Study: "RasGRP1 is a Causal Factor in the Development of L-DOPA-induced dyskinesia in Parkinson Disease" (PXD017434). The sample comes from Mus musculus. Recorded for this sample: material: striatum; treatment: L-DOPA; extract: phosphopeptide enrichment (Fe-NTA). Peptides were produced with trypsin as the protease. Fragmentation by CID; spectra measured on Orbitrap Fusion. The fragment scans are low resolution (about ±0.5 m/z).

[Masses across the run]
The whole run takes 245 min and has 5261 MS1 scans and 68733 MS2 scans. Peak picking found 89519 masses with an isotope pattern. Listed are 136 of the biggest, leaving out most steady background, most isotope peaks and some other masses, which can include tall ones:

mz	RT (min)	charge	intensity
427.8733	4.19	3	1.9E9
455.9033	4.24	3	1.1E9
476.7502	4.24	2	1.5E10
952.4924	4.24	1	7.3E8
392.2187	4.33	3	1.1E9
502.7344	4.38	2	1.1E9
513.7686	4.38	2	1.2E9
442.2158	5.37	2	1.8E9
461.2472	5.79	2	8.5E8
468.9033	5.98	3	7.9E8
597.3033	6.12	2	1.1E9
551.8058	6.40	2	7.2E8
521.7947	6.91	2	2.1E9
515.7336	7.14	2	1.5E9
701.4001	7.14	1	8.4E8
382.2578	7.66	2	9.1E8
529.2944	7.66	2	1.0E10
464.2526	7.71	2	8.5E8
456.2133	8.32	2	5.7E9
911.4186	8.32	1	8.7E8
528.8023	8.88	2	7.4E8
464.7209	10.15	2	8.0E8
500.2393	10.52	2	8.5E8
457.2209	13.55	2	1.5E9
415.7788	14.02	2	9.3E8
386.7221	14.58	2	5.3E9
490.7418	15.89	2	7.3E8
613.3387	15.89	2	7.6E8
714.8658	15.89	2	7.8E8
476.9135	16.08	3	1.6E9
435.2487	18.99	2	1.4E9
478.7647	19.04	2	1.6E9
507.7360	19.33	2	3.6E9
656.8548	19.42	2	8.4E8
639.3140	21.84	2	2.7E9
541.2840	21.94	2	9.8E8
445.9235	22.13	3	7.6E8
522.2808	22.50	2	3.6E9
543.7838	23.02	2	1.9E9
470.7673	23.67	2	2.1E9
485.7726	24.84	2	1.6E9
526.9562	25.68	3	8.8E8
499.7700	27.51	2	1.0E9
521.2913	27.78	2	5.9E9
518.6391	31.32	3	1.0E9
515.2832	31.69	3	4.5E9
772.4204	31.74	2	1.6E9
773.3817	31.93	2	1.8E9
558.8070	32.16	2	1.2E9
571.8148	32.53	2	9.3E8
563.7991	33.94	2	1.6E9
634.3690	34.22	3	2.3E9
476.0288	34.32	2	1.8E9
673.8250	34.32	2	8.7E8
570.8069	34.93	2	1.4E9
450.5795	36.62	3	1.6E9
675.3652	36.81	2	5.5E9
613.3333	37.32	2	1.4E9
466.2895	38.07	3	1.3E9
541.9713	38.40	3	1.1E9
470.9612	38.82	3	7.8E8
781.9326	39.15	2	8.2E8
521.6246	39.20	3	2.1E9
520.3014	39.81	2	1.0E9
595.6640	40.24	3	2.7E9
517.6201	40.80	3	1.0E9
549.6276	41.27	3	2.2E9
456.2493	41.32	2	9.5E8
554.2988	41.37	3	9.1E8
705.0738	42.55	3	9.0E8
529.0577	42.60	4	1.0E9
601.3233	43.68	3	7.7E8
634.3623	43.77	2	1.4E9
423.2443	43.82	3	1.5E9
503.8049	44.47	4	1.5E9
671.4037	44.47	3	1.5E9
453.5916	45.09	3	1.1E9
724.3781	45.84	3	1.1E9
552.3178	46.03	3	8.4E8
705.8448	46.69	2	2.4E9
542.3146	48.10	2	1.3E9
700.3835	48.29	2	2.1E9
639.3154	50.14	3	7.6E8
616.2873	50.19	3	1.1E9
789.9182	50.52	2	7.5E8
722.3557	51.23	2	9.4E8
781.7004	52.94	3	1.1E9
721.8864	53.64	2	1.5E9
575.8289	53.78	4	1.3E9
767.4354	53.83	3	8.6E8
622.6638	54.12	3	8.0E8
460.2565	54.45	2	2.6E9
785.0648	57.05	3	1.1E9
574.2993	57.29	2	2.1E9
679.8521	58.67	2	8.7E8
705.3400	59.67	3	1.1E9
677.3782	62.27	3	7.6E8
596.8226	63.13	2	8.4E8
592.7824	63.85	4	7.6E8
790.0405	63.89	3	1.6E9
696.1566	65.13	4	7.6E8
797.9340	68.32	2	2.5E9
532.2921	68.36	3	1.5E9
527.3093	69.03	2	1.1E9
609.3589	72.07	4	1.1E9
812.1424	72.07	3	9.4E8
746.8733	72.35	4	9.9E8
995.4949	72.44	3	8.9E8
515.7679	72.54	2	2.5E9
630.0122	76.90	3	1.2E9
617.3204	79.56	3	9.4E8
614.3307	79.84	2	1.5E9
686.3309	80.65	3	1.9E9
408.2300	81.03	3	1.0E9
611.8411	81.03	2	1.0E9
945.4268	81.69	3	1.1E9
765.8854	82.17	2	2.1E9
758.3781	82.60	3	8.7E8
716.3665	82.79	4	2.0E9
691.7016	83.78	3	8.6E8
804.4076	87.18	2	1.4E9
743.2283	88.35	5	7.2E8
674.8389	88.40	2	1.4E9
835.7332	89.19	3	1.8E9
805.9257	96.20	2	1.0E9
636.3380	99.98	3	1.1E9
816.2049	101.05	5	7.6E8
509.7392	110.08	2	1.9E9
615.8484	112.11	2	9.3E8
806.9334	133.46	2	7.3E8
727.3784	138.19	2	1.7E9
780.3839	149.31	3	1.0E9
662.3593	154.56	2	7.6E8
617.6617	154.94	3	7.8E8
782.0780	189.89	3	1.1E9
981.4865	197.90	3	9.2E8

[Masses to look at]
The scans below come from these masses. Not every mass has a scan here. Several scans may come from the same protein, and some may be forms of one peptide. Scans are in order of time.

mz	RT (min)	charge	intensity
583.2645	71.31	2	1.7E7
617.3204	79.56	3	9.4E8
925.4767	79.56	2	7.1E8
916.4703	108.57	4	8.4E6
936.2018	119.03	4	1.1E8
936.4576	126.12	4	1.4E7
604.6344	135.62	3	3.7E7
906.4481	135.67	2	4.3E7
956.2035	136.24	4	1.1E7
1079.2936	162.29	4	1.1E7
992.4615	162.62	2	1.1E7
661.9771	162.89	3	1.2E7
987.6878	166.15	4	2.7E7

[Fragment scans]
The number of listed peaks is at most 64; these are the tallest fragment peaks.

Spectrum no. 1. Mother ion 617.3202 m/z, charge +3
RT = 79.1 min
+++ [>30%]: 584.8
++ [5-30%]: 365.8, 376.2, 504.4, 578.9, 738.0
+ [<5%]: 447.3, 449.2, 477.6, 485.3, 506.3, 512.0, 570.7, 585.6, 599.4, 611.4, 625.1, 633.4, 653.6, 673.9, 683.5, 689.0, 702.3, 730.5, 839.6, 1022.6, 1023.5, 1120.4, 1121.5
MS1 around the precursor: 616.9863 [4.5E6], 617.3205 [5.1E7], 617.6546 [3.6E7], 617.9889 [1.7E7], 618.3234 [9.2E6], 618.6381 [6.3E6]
Labelled peaks: prec-H3PO4 3+ 584.8, y5 2+ 365.8, y1 376.2, b14 2+ 738.0, y3 504.4, b3 485.3, b10-H3PO4 2+ 512.0, y8 2+ 506.3, b7 839.6, b10-H3PO4 1022.6, y10 2+ 599.4, y5 730.5, y12 2+ 683.5, b10 1120.4, y2 447.3, b12-H3PO4 2+ 625.1, b13 2+ 702.3, b10-H3PO4 iso1 1023.5, y4 633.4, b10 iso1 1121.5
Sequences that fit:
- (+229.16)-AALPAGEGGS(+79.97)PEGAK(+229.16) (prob. 99%)
Protein: Amphiphysin (Amph, Q7TQF7)

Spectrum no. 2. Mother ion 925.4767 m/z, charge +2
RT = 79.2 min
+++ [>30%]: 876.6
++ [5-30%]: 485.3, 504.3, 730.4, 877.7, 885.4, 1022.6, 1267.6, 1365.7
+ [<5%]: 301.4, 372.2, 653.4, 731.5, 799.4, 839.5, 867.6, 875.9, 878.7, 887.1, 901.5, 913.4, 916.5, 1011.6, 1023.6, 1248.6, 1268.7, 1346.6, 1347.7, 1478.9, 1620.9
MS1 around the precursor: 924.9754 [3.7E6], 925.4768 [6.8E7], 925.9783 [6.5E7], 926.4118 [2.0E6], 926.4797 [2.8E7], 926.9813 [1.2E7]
The same neutral mass as scan 1, at another charge and at about the same time. Shared peaks include scan 1's b3, b7, y3 and y5.
Labelled peaks: prec-H3PO4 2+ 876.6, y5 730.4, b10-H3PO4 1022.6, b3 485.3, y12 1365.7, y12-H3PO4 1267.6, y3 504.3, b2 372.2, b7 839.5, prec-H2O 2+ 916.5, b10-H3PO4 iso1 1023.6, b5 653.4, b12 1346.6, y5 iso1 731.5, y8-H3PO4 913.4, b12-H3PO4 1248.6, y6-H3PO4 799.4
Sequences that fit:
- (+229.16)-AALPAGEGGS(+79.97)PEGAK(+229.16) (prob. 99%)
Protein: Amphiphysin (Amph, Q7TQF7)

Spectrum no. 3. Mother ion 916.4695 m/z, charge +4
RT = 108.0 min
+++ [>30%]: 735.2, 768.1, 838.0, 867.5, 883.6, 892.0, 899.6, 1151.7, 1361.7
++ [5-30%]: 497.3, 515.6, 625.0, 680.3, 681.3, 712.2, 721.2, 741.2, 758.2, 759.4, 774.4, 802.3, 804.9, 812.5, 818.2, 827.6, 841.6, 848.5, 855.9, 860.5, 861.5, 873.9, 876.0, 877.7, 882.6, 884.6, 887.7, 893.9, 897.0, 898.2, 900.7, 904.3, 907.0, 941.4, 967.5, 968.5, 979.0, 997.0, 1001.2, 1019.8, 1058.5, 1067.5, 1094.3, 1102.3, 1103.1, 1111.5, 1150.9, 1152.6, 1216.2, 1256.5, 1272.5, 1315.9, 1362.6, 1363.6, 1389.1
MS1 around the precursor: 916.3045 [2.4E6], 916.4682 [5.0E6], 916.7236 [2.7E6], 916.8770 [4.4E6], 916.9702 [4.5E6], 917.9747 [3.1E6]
Labelled peaks: y22 3+ 768.1, prec-H3PO4 4+ 892.0, y24 3+ 838.0, b11 1361.7, b7 967.5, b11 iso1 1362.6, y22 2+ 1150.9, y24 2+ 1256.5, y22-H3PO4 2+ or y21 2+ 1102.3, y32 3+ 1111.5, b21 2+ 1216.2, a5 or b11 2+ 681.3, b10 2+ 625.0, b3-H2O 497.3, y7-H2O 774.4, y8-H2O 861.5, b22 2+ 1272.5, b7 iso1 968.5
Sequences that fit:
- (+229.16)-TPSPPEEPSPLPS(+79.97)PTASPNHTLAPASPAPVRPR at M+1 (prob. 60%)
- (+229.16)-TPSPPEEPSPLPSPTAS(+79.97)PNHTLAPASPAPVRPR at M+1 (prob. 15%)
- (+229.16)-TPSPPEEPSPLPSPT(+79.97)ASPNHTLAPASPAPVRPR at M+1 (prob. 10%)
- something else (prob. 15%)
Positional isomers that this scan does not fully resolve.
Protein: Amphiphysin (Amph, Q7TQF7)

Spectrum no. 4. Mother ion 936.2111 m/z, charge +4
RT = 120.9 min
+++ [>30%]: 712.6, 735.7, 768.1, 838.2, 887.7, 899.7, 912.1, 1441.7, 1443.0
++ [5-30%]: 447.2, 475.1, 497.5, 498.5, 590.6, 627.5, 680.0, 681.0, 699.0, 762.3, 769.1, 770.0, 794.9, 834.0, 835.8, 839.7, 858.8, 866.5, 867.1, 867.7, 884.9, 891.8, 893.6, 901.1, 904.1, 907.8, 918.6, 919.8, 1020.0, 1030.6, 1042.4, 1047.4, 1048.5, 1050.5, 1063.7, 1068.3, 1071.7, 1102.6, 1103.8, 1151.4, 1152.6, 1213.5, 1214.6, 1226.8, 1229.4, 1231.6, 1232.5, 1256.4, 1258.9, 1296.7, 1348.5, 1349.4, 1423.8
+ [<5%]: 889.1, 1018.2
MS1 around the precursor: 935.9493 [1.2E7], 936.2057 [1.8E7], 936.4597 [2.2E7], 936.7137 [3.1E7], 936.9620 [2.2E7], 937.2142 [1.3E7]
Labelled peaks: y22 3+ 768.1, y21 3+ 735.7, prec-H3PO4 4+ 912.1, b11 1441.7, y24 3+ 838.2, y22 2+ 1151.4, b7 1047.4, b7 iso1 1048.5, y21 2+ 1102.6, y26 2+ 1348.5, b9 1231.6, y24 2+ 1256.4, y9 1030.6, b9 iso1 1232.5, b6 918.6, b11-H2O 1423.8
Sequences that fit:
- (+229.16)-TPS(+79.97)PPEEPSPLPSPTASPNHTLAPAS(+79.97)PAPVRPR (prob. 40%)
- (+229.16)-T(+79.97)PSPPEEPSPLPSPTASPNHTLAPAS(+79.97)PAPVRPR (prob. 10%)
- (+229.16)-TPS(+79.97)PPEEPSPLPS(+79.97)PTASPNHTLAPASPAPVRPR (prob. 10%)
- (+229.16)-TPS(+79.97)PPEEPSPLPSPTAS(+79.97)PNHTLAPASPAPVRPR (prob. 5%)
- something else (prob. 35%)
Positional isomers that this scan does not fully resolve.
Protein: Amphiphysin (Amph, Q7TQF7), if the peptide is right

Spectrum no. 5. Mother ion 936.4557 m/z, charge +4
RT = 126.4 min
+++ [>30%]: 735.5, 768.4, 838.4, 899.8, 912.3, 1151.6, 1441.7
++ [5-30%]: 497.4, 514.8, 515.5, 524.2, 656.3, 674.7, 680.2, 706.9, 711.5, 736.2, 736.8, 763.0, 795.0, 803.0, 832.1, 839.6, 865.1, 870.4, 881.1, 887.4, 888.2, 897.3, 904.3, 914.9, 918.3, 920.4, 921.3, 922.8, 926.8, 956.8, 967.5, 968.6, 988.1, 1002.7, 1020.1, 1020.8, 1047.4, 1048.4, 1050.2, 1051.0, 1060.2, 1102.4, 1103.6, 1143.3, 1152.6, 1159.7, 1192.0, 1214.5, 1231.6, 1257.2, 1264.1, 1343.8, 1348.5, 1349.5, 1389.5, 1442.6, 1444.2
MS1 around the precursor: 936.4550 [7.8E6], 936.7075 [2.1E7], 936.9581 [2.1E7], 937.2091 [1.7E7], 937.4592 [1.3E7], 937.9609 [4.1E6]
Labelled peaks: none made
Sequences that fit: none found

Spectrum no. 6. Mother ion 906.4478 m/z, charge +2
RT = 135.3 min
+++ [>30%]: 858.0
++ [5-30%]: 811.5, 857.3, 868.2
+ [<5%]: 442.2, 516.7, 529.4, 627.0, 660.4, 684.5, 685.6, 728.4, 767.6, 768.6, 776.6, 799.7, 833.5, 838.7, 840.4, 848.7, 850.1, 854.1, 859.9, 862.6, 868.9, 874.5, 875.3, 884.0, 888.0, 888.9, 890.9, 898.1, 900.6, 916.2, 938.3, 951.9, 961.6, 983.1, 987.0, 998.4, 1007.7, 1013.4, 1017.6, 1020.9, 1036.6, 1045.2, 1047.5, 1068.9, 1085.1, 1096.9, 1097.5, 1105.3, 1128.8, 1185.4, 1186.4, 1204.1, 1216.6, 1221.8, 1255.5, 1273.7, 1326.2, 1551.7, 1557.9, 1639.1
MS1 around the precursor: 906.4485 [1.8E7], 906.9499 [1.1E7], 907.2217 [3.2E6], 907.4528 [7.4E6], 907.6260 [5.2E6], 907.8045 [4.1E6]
Labelled peaks: y7 811.5, y10 1036.6, y5 529.4
Sequences that fit:
- (+229.16)-AFSIQGAPS(+79.97)DSGPLR (prob. 70%)
- (+229.16)-AFSIQGAPSDS(+79.97)GPLR (prob. 20%)
Positional isomers that this scan does not fully resolve.
Protein: Amphiphysin (Amph, Q7TQF7)

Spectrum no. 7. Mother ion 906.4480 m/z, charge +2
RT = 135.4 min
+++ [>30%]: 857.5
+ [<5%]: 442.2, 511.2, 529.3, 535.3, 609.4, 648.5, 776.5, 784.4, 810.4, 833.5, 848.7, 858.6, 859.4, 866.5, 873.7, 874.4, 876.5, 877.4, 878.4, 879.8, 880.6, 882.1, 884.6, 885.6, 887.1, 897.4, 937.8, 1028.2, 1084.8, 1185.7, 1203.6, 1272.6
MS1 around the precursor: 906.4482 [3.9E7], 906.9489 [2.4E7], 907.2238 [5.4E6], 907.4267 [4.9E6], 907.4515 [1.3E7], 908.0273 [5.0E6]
Labelled peaks: prec-H3PO4 2+ 857.5, prec-H2O 2+ 897.4, b10 1203.6, y8-H3PO4 810.4, b6 833.5, y5-H3PO4 511.2, y4 442.2, b11-H3PO4 1272.6
Sequences that fit:
- (+229.16)-AFSIQGAPSDS(+79.97)GPLR (prob. 90%)
- (+229.16)-AFSIQGAPS(+79.97)DSGPLR (prob. 10%)
Positional isomers that this scan does not fully resolve.
Protein: Amphiphysin (Amph, Q7TQF7)

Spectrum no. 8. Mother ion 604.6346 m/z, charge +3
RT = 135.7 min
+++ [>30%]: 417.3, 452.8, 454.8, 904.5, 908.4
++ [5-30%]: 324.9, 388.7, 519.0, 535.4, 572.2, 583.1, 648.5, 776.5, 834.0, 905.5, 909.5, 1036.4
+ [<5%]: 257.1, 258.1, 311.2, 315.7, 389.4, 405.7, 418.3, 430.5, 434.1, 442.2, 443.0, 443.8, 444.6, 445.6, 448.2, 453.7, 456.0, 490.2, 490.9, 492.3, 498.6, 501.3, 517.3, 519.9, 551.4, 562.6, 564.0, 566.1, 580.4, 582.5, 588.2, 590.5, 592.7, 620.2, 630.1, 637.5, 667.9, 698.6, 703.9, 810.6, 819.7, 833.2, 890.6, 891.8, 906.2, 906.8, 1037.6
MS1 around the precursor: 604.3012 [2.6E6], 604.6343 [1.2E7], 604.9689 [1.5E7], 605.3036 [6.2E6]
Labelled peaks: b6 2+ 417.3, b7 2+ 452.8, y8 2+ 454.8, y8 908.4, b7 904.5, y8 iso1 909.5, prec-H3PO4 3+ 572.2, b4 648.5, y10 2+ 519.0, b5 2+ 388.7, b7 iso1 905.5, b5 776.5, y10 1036.4, b3 535.4, y9 2+ 490.2, b3-H2O 517.3, y12-H3PO4 2+ 590.5, y8-H3PO4 2+ 405.7, b2 448.2, y10 iso1 1037.6
Sequences that fit:
- (+229.16)-AFSIQGAPSDS(+79.97)GPLR (prob. 75%)
- (+229.16)-AFSIQGAPS(+79.97)DSGPLR (prob. 20%)
Positional isomers that this scan does not fully resolve.
Protein: Amphiphysin (Amph, Q7TQF7)

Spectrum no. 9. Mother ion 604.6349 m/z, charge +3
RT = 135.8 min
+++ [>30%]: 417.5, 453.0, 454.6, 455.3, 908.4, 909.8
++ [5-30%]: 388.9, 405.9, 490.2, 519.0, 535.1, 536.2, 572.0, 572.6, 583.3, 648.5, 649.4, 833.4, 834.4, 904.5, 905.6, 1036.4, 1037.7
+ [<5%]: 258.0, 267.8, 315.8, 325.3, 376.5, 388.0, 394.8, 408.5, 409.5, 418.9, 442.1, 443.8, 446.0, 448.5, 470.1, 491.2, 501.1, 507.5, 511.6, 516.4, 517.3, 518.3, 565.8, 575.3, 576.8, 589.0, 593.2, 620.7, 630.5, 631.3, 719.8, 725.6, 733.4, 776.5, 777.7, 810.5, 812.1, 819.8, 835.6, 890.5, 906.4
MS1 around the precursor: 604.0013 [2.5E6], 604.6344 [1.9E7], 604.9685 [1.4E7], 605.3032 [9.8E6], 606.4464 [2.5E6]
Labelled peaks: b6 2+ 417.5, b7 2+ 453.0, y8 908.4, y8 2+ 454.6, b7 904.5, b5 2+ 388.9, b4 648.5, y10 2+ 519.0, prec-H3PO4 3+ 572.0, y10 1036.4, b4 iso1 649.4, b6 833.4, y9 2+ 490.2, y8-H3PO4 2+ 405.9, b5 776.5, b5 iso1 777.7, b7-H2O 2+ 443.8, b3-H2O 517.3
Sequences that fit:
- (+229.16)-AFSIQGAPSDS(+79.97)GPLR (prob. 50%)
- (+229.16)-AFSIQGAPS(+79.97)DSGPLR (prob. 45%)
Positional isomers that this scan does not fully resolve.
Protein: Amphiphysin (Amph, Q7TQF7)

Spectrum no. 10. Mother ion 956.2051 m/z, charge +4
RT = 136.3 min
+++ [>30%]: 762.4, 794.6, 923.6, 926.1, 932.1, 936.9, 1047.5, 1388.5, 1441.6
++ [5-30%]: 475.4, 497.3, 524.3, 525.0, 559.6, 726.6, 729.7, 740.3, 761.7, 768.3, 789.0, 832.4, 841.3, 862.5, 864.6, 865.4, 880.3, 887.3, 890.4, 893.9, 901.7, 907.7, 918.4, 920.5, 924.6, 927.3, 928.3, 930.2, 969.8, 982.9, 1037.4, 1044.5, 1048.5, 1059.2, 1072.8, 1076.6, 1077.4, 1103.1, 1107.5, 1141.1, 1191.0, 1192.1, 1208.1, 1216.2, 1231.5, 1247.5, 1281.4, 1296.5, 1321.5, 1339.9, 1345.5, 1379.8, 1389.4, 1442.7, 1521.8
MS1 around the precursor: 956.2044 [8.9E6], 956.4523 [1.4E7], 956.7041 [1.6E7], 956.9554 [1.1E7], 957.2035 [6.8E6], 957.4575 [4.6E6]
Labelled peaks: y22 3+ 794.6, prec-H3PO4 4+ 932.1, y26 3+ 926.1, b7 1047.5, y21 3+ 762.4, y26 2+ 1388.5, b11 1441.6, y24 3+ 864.6, y22 2+ 1191.0, y24 2+ 1296.5, b7 iso1 1048.5, y25 2+ 1339.9, y20 2+ 1059.2, b3-H3PO4 497.3, b11 iso1 1442.7, b6 918.4, y30 3+ 1076.6, b9 1231.5, y14-H3PO4 2+ 726.6
Sequences that fit:
- (+229.16)-TPS(+79.97)PPEEPSPLPS(+79.97)PTASPNHTLAPAS(+79.97)PAPVRPR (prob. 20%)
- (+229.16)-TPS(+79.97)PPEEPSPLPS(+79.97)PTAS(+79.97)PNHTLAPASPAPVRPR (prob. 20%)
- (+229.16)-TPS(+79.97)PPEEPSPLPS(+79.97)PTASPNHT(+79.97)LAPASPAPVRPR (prob. 10%)
- (+229.16)-T(+79.97)PSPPEEPSPLPS(+79.97)PTAS(+79.97)PNHTLAPASPAPVRPR (prob. 10%)
- something else (prob. 40%)
Positional isomers that this scan does not fully resolve.
Protein: Amphiphysin (Amph, Q7TQF7), if the peptide is right

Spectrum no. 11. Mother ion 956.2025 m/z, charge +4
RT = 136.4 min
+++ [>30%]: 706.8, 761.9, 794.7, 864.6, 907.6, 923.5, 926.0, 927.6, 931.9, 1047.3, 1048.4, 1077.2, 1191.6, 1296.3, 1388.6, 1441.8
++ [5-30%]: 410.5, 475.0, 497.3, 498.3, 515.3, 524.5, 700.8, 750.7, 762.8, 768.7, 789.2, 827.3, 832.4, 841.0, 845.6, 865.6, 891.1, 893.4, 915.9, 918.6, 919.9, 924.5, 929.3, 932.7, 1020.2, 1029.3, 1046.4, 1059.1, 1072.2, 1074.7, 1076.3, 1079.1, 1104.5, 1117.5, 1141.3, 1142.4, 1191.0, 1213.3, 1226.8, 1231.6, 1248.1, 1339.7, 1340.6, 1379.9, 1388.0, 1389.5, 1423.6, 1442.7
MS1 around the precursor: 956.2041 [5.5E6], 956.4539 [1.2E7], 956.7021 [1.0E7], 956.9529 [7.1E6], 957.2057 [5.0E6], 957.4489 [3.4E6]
Labelled peaks: prec-H3PO4 4+ 931.9, y22 3+ 794.7, y26 3+ 926.0, y26 2+ 1388.6, b7 1047.3, y24 3+ 864.6, b11 1441.8, y20 3+ or y13 2+ 706.8, y24 2+ 1296.3, b7 iso1 1048.4, b11 iso1 1442.7, b3-H3PO4 497.3, b6 918.6, b9 1231.6, y22-H3PO4 2+ or y21 2+ 1142.4, y20 2+ 1059.1, b3-H3PO4 iso1 498.3
Sequences that fit:
- (+229.16)-TPS(+79.97)PPEEPSPLPS(+79.97)PTASPNHTLAPAS(+79.97)PAPVRPR (prob. 40%)
- (+229.16)-T(+79.97)PSPPEEPSPLPS(+79.97)PTASPNHTLAPAS(+79.97)PAPVRPR (prob. 15%)
- (+229.16)-TPS(+79.97)PPEEPSPLPSPTAS(+79.97)PNHTLAPAS(+79.97)PAPVRPR (prob. 10%)
- something else (prob. 35%)
Positional isomers that this scan does not fully resolve.
Protein: Amphiphysin (Amph, Q7TQF7), if the peptide is right

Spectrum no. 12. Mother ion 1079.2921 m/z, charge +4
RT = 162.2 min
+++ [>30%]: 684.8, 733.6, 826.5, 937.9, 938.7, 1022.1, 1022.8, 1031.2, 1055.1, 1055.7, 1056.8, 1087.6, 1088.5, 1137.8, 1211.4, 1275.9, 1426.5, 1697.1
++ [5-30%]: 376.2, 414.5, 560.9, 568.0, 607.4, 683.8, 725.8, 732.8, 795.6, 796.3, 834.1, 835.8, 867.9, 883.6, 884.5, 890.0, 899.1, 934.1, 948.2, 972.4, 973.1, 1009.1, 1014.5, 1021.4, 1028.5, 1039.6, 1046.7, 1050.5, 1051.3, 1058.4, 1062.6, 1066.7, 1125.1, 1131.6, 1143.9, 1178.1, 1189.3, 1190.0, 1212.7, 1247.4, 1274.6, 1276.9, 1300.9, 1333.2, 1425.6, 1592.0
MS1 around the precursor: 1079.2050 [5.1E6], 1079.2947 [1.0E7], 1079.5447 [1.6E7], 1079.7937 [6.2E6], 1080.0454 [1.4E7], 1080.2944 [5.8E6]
Labelled peaks: prec-H3PO4 4+ 1055.1, y16 2+ 1087.6, b12 2+ 883.6, b13-H3PO4 2+ 899.1, y10 2+ 795.6, y22 2+ 1425.6, b22 3+ 1028.5, b14-H3PO4 2+ 972.4, b9 2+ 732.8, y4 607.4, b23 3+ 1066.7, b13 2+ 948.2, y1 376.2, b6 2+ 568.0
Sequences that fit:
- (+229.16)-VK(+229.16)AS(+79.97)PITNDGEDEFVPSDGLDK(+229.16)DEYAFSSGK(+229.16) (prob. 75%)
- (+229.16)-VK(+229.16)ASPIT(+79.97)NDGEDEFVPSDGLDK(+229.16)DEYAFSSGK(+229.16) (prob. 25%)
Positional isomers that this scan does not fully resolve.
Protein: DNA topoisomerase 2-beta (Top2b, Q64511)

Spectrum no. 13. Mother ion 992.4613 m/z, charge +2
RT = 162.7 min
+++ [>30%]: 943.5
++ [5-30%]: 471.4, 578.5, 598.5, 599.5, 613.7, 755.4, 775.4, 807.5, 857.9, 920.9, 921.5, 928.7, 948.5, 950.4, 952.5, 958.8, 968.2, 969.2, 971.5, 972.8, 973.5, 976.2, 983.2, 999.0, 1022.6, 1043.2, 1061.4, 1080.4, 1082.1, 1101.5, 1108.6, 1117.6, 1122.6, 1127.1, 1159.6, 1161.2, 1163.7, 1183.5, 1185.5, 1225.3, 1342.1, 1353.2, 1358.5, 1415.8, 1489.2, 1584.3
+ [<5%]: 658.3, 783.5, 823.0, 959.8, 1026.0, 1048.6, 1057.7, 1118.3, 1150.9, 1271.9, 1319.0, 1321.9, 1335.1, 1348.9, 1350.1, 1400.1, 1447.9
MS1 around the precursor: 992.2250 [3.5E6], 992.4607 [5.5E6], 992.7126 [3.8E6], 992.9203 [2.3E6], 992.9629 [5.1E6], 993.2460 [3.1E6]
Labelled peaks: prec-H3PO4 2+ 943.5, b3-H3PO4 471.4, y14 1415.8, b5 755.4
Sequences that fit:
- (+229.16)-S(+79.97)ATGEGPFGDVAWAGPR (prob. 60%)
- (+229.16)-SAT(+79.97)GEGPFGDVAWAGPR (prob. 30%)
Positional isomers that this scan does not fully resolve.
Protein: Isoform 12 of Potassium voltage-gated channel subfamily KQT member 2 (Kcnq2, Q9Z351-12) (or a close relative)

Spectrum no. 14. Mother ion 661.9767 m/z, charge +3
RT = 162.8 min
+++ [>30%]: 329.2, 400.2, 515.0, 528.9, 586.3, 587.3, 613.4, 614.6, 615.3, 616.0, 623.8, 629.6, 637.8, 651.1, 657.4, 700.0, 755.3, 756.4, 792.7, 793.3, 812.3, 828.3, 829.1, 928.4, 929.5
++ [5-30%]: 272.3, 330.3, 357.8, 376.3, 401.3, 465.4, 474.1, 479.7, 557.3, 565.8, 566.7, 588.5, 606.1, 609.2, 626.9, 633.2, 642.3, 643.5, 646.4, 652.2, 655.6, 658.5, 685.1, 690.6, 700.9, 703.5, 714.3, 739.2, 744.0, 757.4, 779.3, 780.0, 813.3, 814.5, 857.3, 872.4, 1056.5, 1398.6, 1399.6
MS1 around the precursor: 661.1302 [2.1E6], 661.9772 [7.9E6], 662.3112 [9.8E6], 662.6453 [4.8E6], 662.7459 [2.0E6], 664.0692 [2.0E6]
Labelled peaks: y5 586.3, prec-H3PO4 3+ 629.6, b12 2+ 700.0, y3 329.2, y6 657.4, b5 755.3, b8 2+ 528.9, y7 756.4, b14 2+ 828.3, y4 400.2, b12-H3PO4 2+ 651.1, b13 2+ 793.3, y9 928.4, b10 2+ 614.6, b6 812.3, b14-H3PO4 2+ 779.3, b15 2+ 857.3, b10-H3PO4 2+ 565.8, y6 iso1 658.5, b12 1398.6, b13-H3PO4 2+ 744.0, b9 2+ 557.3, b6 iso1 813.3, b12 iso1 1399.6, b8 1056.5, y4 iso1 401.3, y7 iso1 757.4, b8-H3PO4 2+ 479.7, y2 272.3, b6-H3PO4 714.3
Sequences that fit:
- (+229.16)-SAT(+79.97)GEGPFGDVAWAGPR (prob. 55%)
- (+229.16)-S(+79.97)ATGEGPFGDVAWAGPR (prob. 40%)
Positional isomers that this scan does not fully resolve.
Protein: Isoform 12 of Potassium voltage-gated channel subfamily KQT member 2 (Kcnq2, Q9Z351-12) (or a close relative)

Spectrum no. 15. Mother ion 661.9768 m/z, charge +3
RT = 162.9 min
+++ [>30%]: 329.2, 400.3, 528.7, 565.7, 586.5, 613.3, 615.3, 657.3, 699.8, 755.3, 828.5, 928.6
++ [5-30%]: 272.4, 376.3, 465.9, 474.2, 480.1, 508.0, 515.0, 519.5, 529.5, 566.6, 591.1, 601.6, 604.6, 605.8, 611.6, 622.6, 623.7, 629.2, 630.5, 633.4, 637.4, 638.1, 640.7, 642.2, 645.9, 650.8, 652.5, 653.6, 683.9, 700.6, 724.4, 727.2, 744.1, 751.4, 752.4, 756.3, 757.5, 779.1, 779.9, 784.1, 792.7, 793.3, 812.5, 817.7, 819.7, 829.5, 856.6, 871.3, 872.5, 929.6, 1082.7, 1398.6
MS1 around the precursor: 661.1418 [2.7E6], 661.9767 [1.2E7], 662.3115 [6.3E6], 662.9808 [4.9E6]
Labelled peaks: y5 586.5, b14 2+ 828.5, y3 329.2, b12 2+ 699.8, y9 928.6, y6 657.3, y4 400.3, b5 755.3, b8 2+ 528.7, b10-H3PO4 2+ 565.7, b12-H3PO4 2+ 650.8, b13 2+ 793.3, b6 812.5, y9 iso1 929.6, y8 871.3, b12 1398.6, b8-H3PO4 2+ 480.1, b13-H3PO4 2+ 744.1, b16-H3PO4 2+ 856.6, y2 272.4, b10-H2O 2+ 605.8, b13-H2O 2+ 784.1
Sequences that fit:
- (+229.16)-SAT(+79.97)GEGPFGDVAWAGPR (prob. 60%)
- (+229.16)-S(+79.97)ATGEGPFGDVAWAGPR (prob. 35%)
Positional isomers that this scan does not fully resolve.
Protein: Isoform 12 of Potassium voltage-gated channel subfamily KQT member 2 (Kcnq2, Q9Z351-12) (or a close relative)

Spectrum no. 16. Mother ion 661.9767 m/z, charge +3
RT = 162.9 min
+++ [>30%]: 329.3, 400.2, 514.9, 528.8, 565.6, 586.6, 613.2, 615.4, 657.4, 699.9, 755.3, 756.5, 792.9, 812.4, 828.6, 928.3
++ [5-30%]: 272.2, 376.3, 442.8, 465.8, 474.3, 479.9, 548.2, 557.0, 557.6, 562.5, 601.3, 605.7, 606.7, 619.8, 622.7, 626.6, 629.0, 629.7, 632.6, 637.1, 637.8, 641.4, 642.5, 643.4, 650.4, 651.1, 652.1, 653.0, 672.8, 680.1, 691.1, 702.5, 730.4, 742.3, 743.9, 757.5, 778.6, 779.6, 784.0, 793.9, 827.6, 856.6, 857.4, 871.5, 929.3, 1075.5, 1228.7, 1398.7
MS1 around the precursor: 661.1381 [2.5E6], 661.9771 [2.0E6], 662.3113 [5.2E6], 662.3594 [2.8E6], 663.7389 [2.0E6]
Labelled peaks: y11 2+ or y5 586.6, y3 329.3, y12 2+ or b11-H3PO4 2+ 615.4, b14 2+ 828.6, b12 2+ 699.9, y6 657.4, y7 756.5, b8 2+ 528.8, b5 755.3, b13 2+ 792.9, y4 400.2, b6 812.4, y2 272.2, y8 871.5, b8-H3PO4 2+ 479.9, b14-H3PO4 2+ 779.6, prec-H3PO4 3+ 629.7, b9 2+ 557.6, b13-H2O 2+ 784.0, b12 1398.7, y10 1075.5, b12-H3PO4 2+ 651.1, b13-H3PO4 2+ 743.9, y13 2+ 680.1, b16-H3PO4 2+ 856.6, y7 iso1 757.5, b12-H2O 2+ 691.1, b9-H2O 2+ 548.2, b10 1228.7
Sequences that fit:
- (+229.16)-SAT(+79.97)GEGPFGDVAWAGPR (prob. 60%)
- (+229.16)-S(+79.97)ATGEGPFGDVAWAGPR (prob. 40%)
Positional isomers that this scan does not fully resolve.
Protein: Isoform 12 of Potassium voltage-gated channel subfamily KQT member 2 (Kcnq2, Q9Z351-12) (or a close relative)

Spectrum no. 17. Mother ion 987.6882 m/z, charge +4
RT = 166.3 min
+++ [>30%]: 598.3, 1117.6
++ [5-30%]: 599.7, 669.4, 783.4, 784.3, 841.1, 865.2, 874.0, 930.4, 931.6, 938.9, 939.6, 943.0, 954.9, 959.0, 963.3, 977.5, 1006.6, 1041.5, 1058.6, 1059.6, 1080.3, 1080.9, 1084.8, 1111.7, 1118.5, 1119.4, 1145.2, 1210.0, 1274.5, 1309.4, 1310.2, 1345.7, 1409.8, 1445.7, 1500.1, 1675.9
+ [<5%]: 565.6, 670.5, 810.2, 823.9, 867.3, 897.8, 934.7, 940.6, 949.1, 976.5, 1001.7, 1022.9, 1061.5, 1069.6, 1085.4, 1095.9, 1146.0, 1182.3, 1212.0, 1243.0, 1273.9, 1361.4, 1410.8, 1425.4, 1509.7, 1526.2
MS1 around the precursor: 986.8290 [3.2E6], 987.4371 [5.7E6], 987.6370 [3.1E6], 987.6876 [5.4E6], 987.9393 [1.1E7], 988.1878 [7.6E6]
Labelled peaks: y31-H3PO4 3+ 1117.6, y5 598.3, y10 1058.6, y6 669.4, y8 or b14 2+ 930.4, b23 2+ 1409.8, b20 2+ 1274.5, y7 783.4, y11-H2O 1111.7, b21 2+ 1309.4, b17 2+ 1080.3, prec-H3PO4 4+ 963.3, y10 iso1 1059.6, y7 iso1 784.3, b26-H2O 2+ 1500.1, y10-NH3 1041.5, y6 iso1 670.5, b18-H3PO4 2+ 1095.9, b7 976.5
Sequences that fit:
- (+229.16)-GVNFAEEPMRS(+79.97)DSEN(+0.98)GEEEEAAEAGAFNAPVINR at M+1 (prob. 80%)
- (+229.16)-GVN(+0.98)FAEEPMRS(+79.97)DSENGEEEEAAEAGAFNAPVINR at M+1 (prob. 10%)
Protein: cAMP-dependent protein kinase type II-beta regulatory subunit (Prkar2b, P31324)

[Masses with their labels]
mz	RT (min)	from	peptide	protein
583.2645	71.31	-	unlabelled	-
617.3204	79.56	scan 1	(+229.16)-AALPAGEGGS(+79.97)PEGAK(+229.16)	Amph
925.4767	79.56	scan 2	(+229.16)-AALPAGEGGS(+79.97)PEGAK(+229.16)	Amph
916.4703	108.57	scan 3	(+229.16)-TPSPPEEPSPLPS(+79.97)PTASPNHTLAPASPAPVRPR at M+1 (site uncertain)	Amph
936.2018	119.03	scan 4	(+229.16)-TPS(+79.97)PPEEPSPLPSPTASPNHTLAPAS(+79.97)PAPVRPR (only a guess)	Amph, if the peptide is right
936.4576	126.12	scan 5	unlabelled	-
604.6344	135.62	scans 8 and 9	(+229.16)-AFSIQGAPSDS(+79.97)GPLR (site uncertain)	Amph
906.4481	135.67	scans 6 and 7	(+229.16)-AFSIQGAPSDS(+79.97)GPLR (site uncertain)	Amph
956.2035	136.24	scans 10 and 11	(+229.16)-TPS(+79.97)PPEEPSPLPS(+79.97)PTASPNHTLAPAS(+79.97)PAPVRPR (only a guess)	Amph, if the peptide is right
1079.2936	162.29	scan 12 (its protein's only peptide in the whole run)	(+229.16)-VK(+229.16)AS(+79.97)PITNDGEDEFVPSDGLDK(+229.16)DEYAFSSGK(+229.16) (site uncertain)	Top2b (rests on one peptide)
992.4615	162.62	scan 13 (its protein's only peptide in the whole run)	(+229.16)-S(+79.97)ATGEGPFGDVAWAGPR (site uncertain)	Kcnq2 (or a close relative) (rests on one peptide)
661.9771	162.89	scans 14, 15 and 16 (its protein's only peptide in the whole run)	(+229.16)-SAT(+79.97)GEGPFGDVAWAGPR (site uncertain)	Kcnq2 (or a close relative) (rests on one peptide)
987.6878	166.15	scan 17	(+229.16)-GVNFAEEPMRS(+79.97)DSEN(+0.98)GEEEEAAEAGAFNAPVINR at M+1 (uncertain)	Prkar2b

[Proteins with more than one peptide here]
- Scans 1, 2, 3, 6, 7, 8 and 9: 3 peptides of Amphiphysin (Amph, Q7TQF7). These scans cover residues 242-256, 260-292 and 491-505 of its 686 residues. Scans 4, 10 and 11 may belong here too.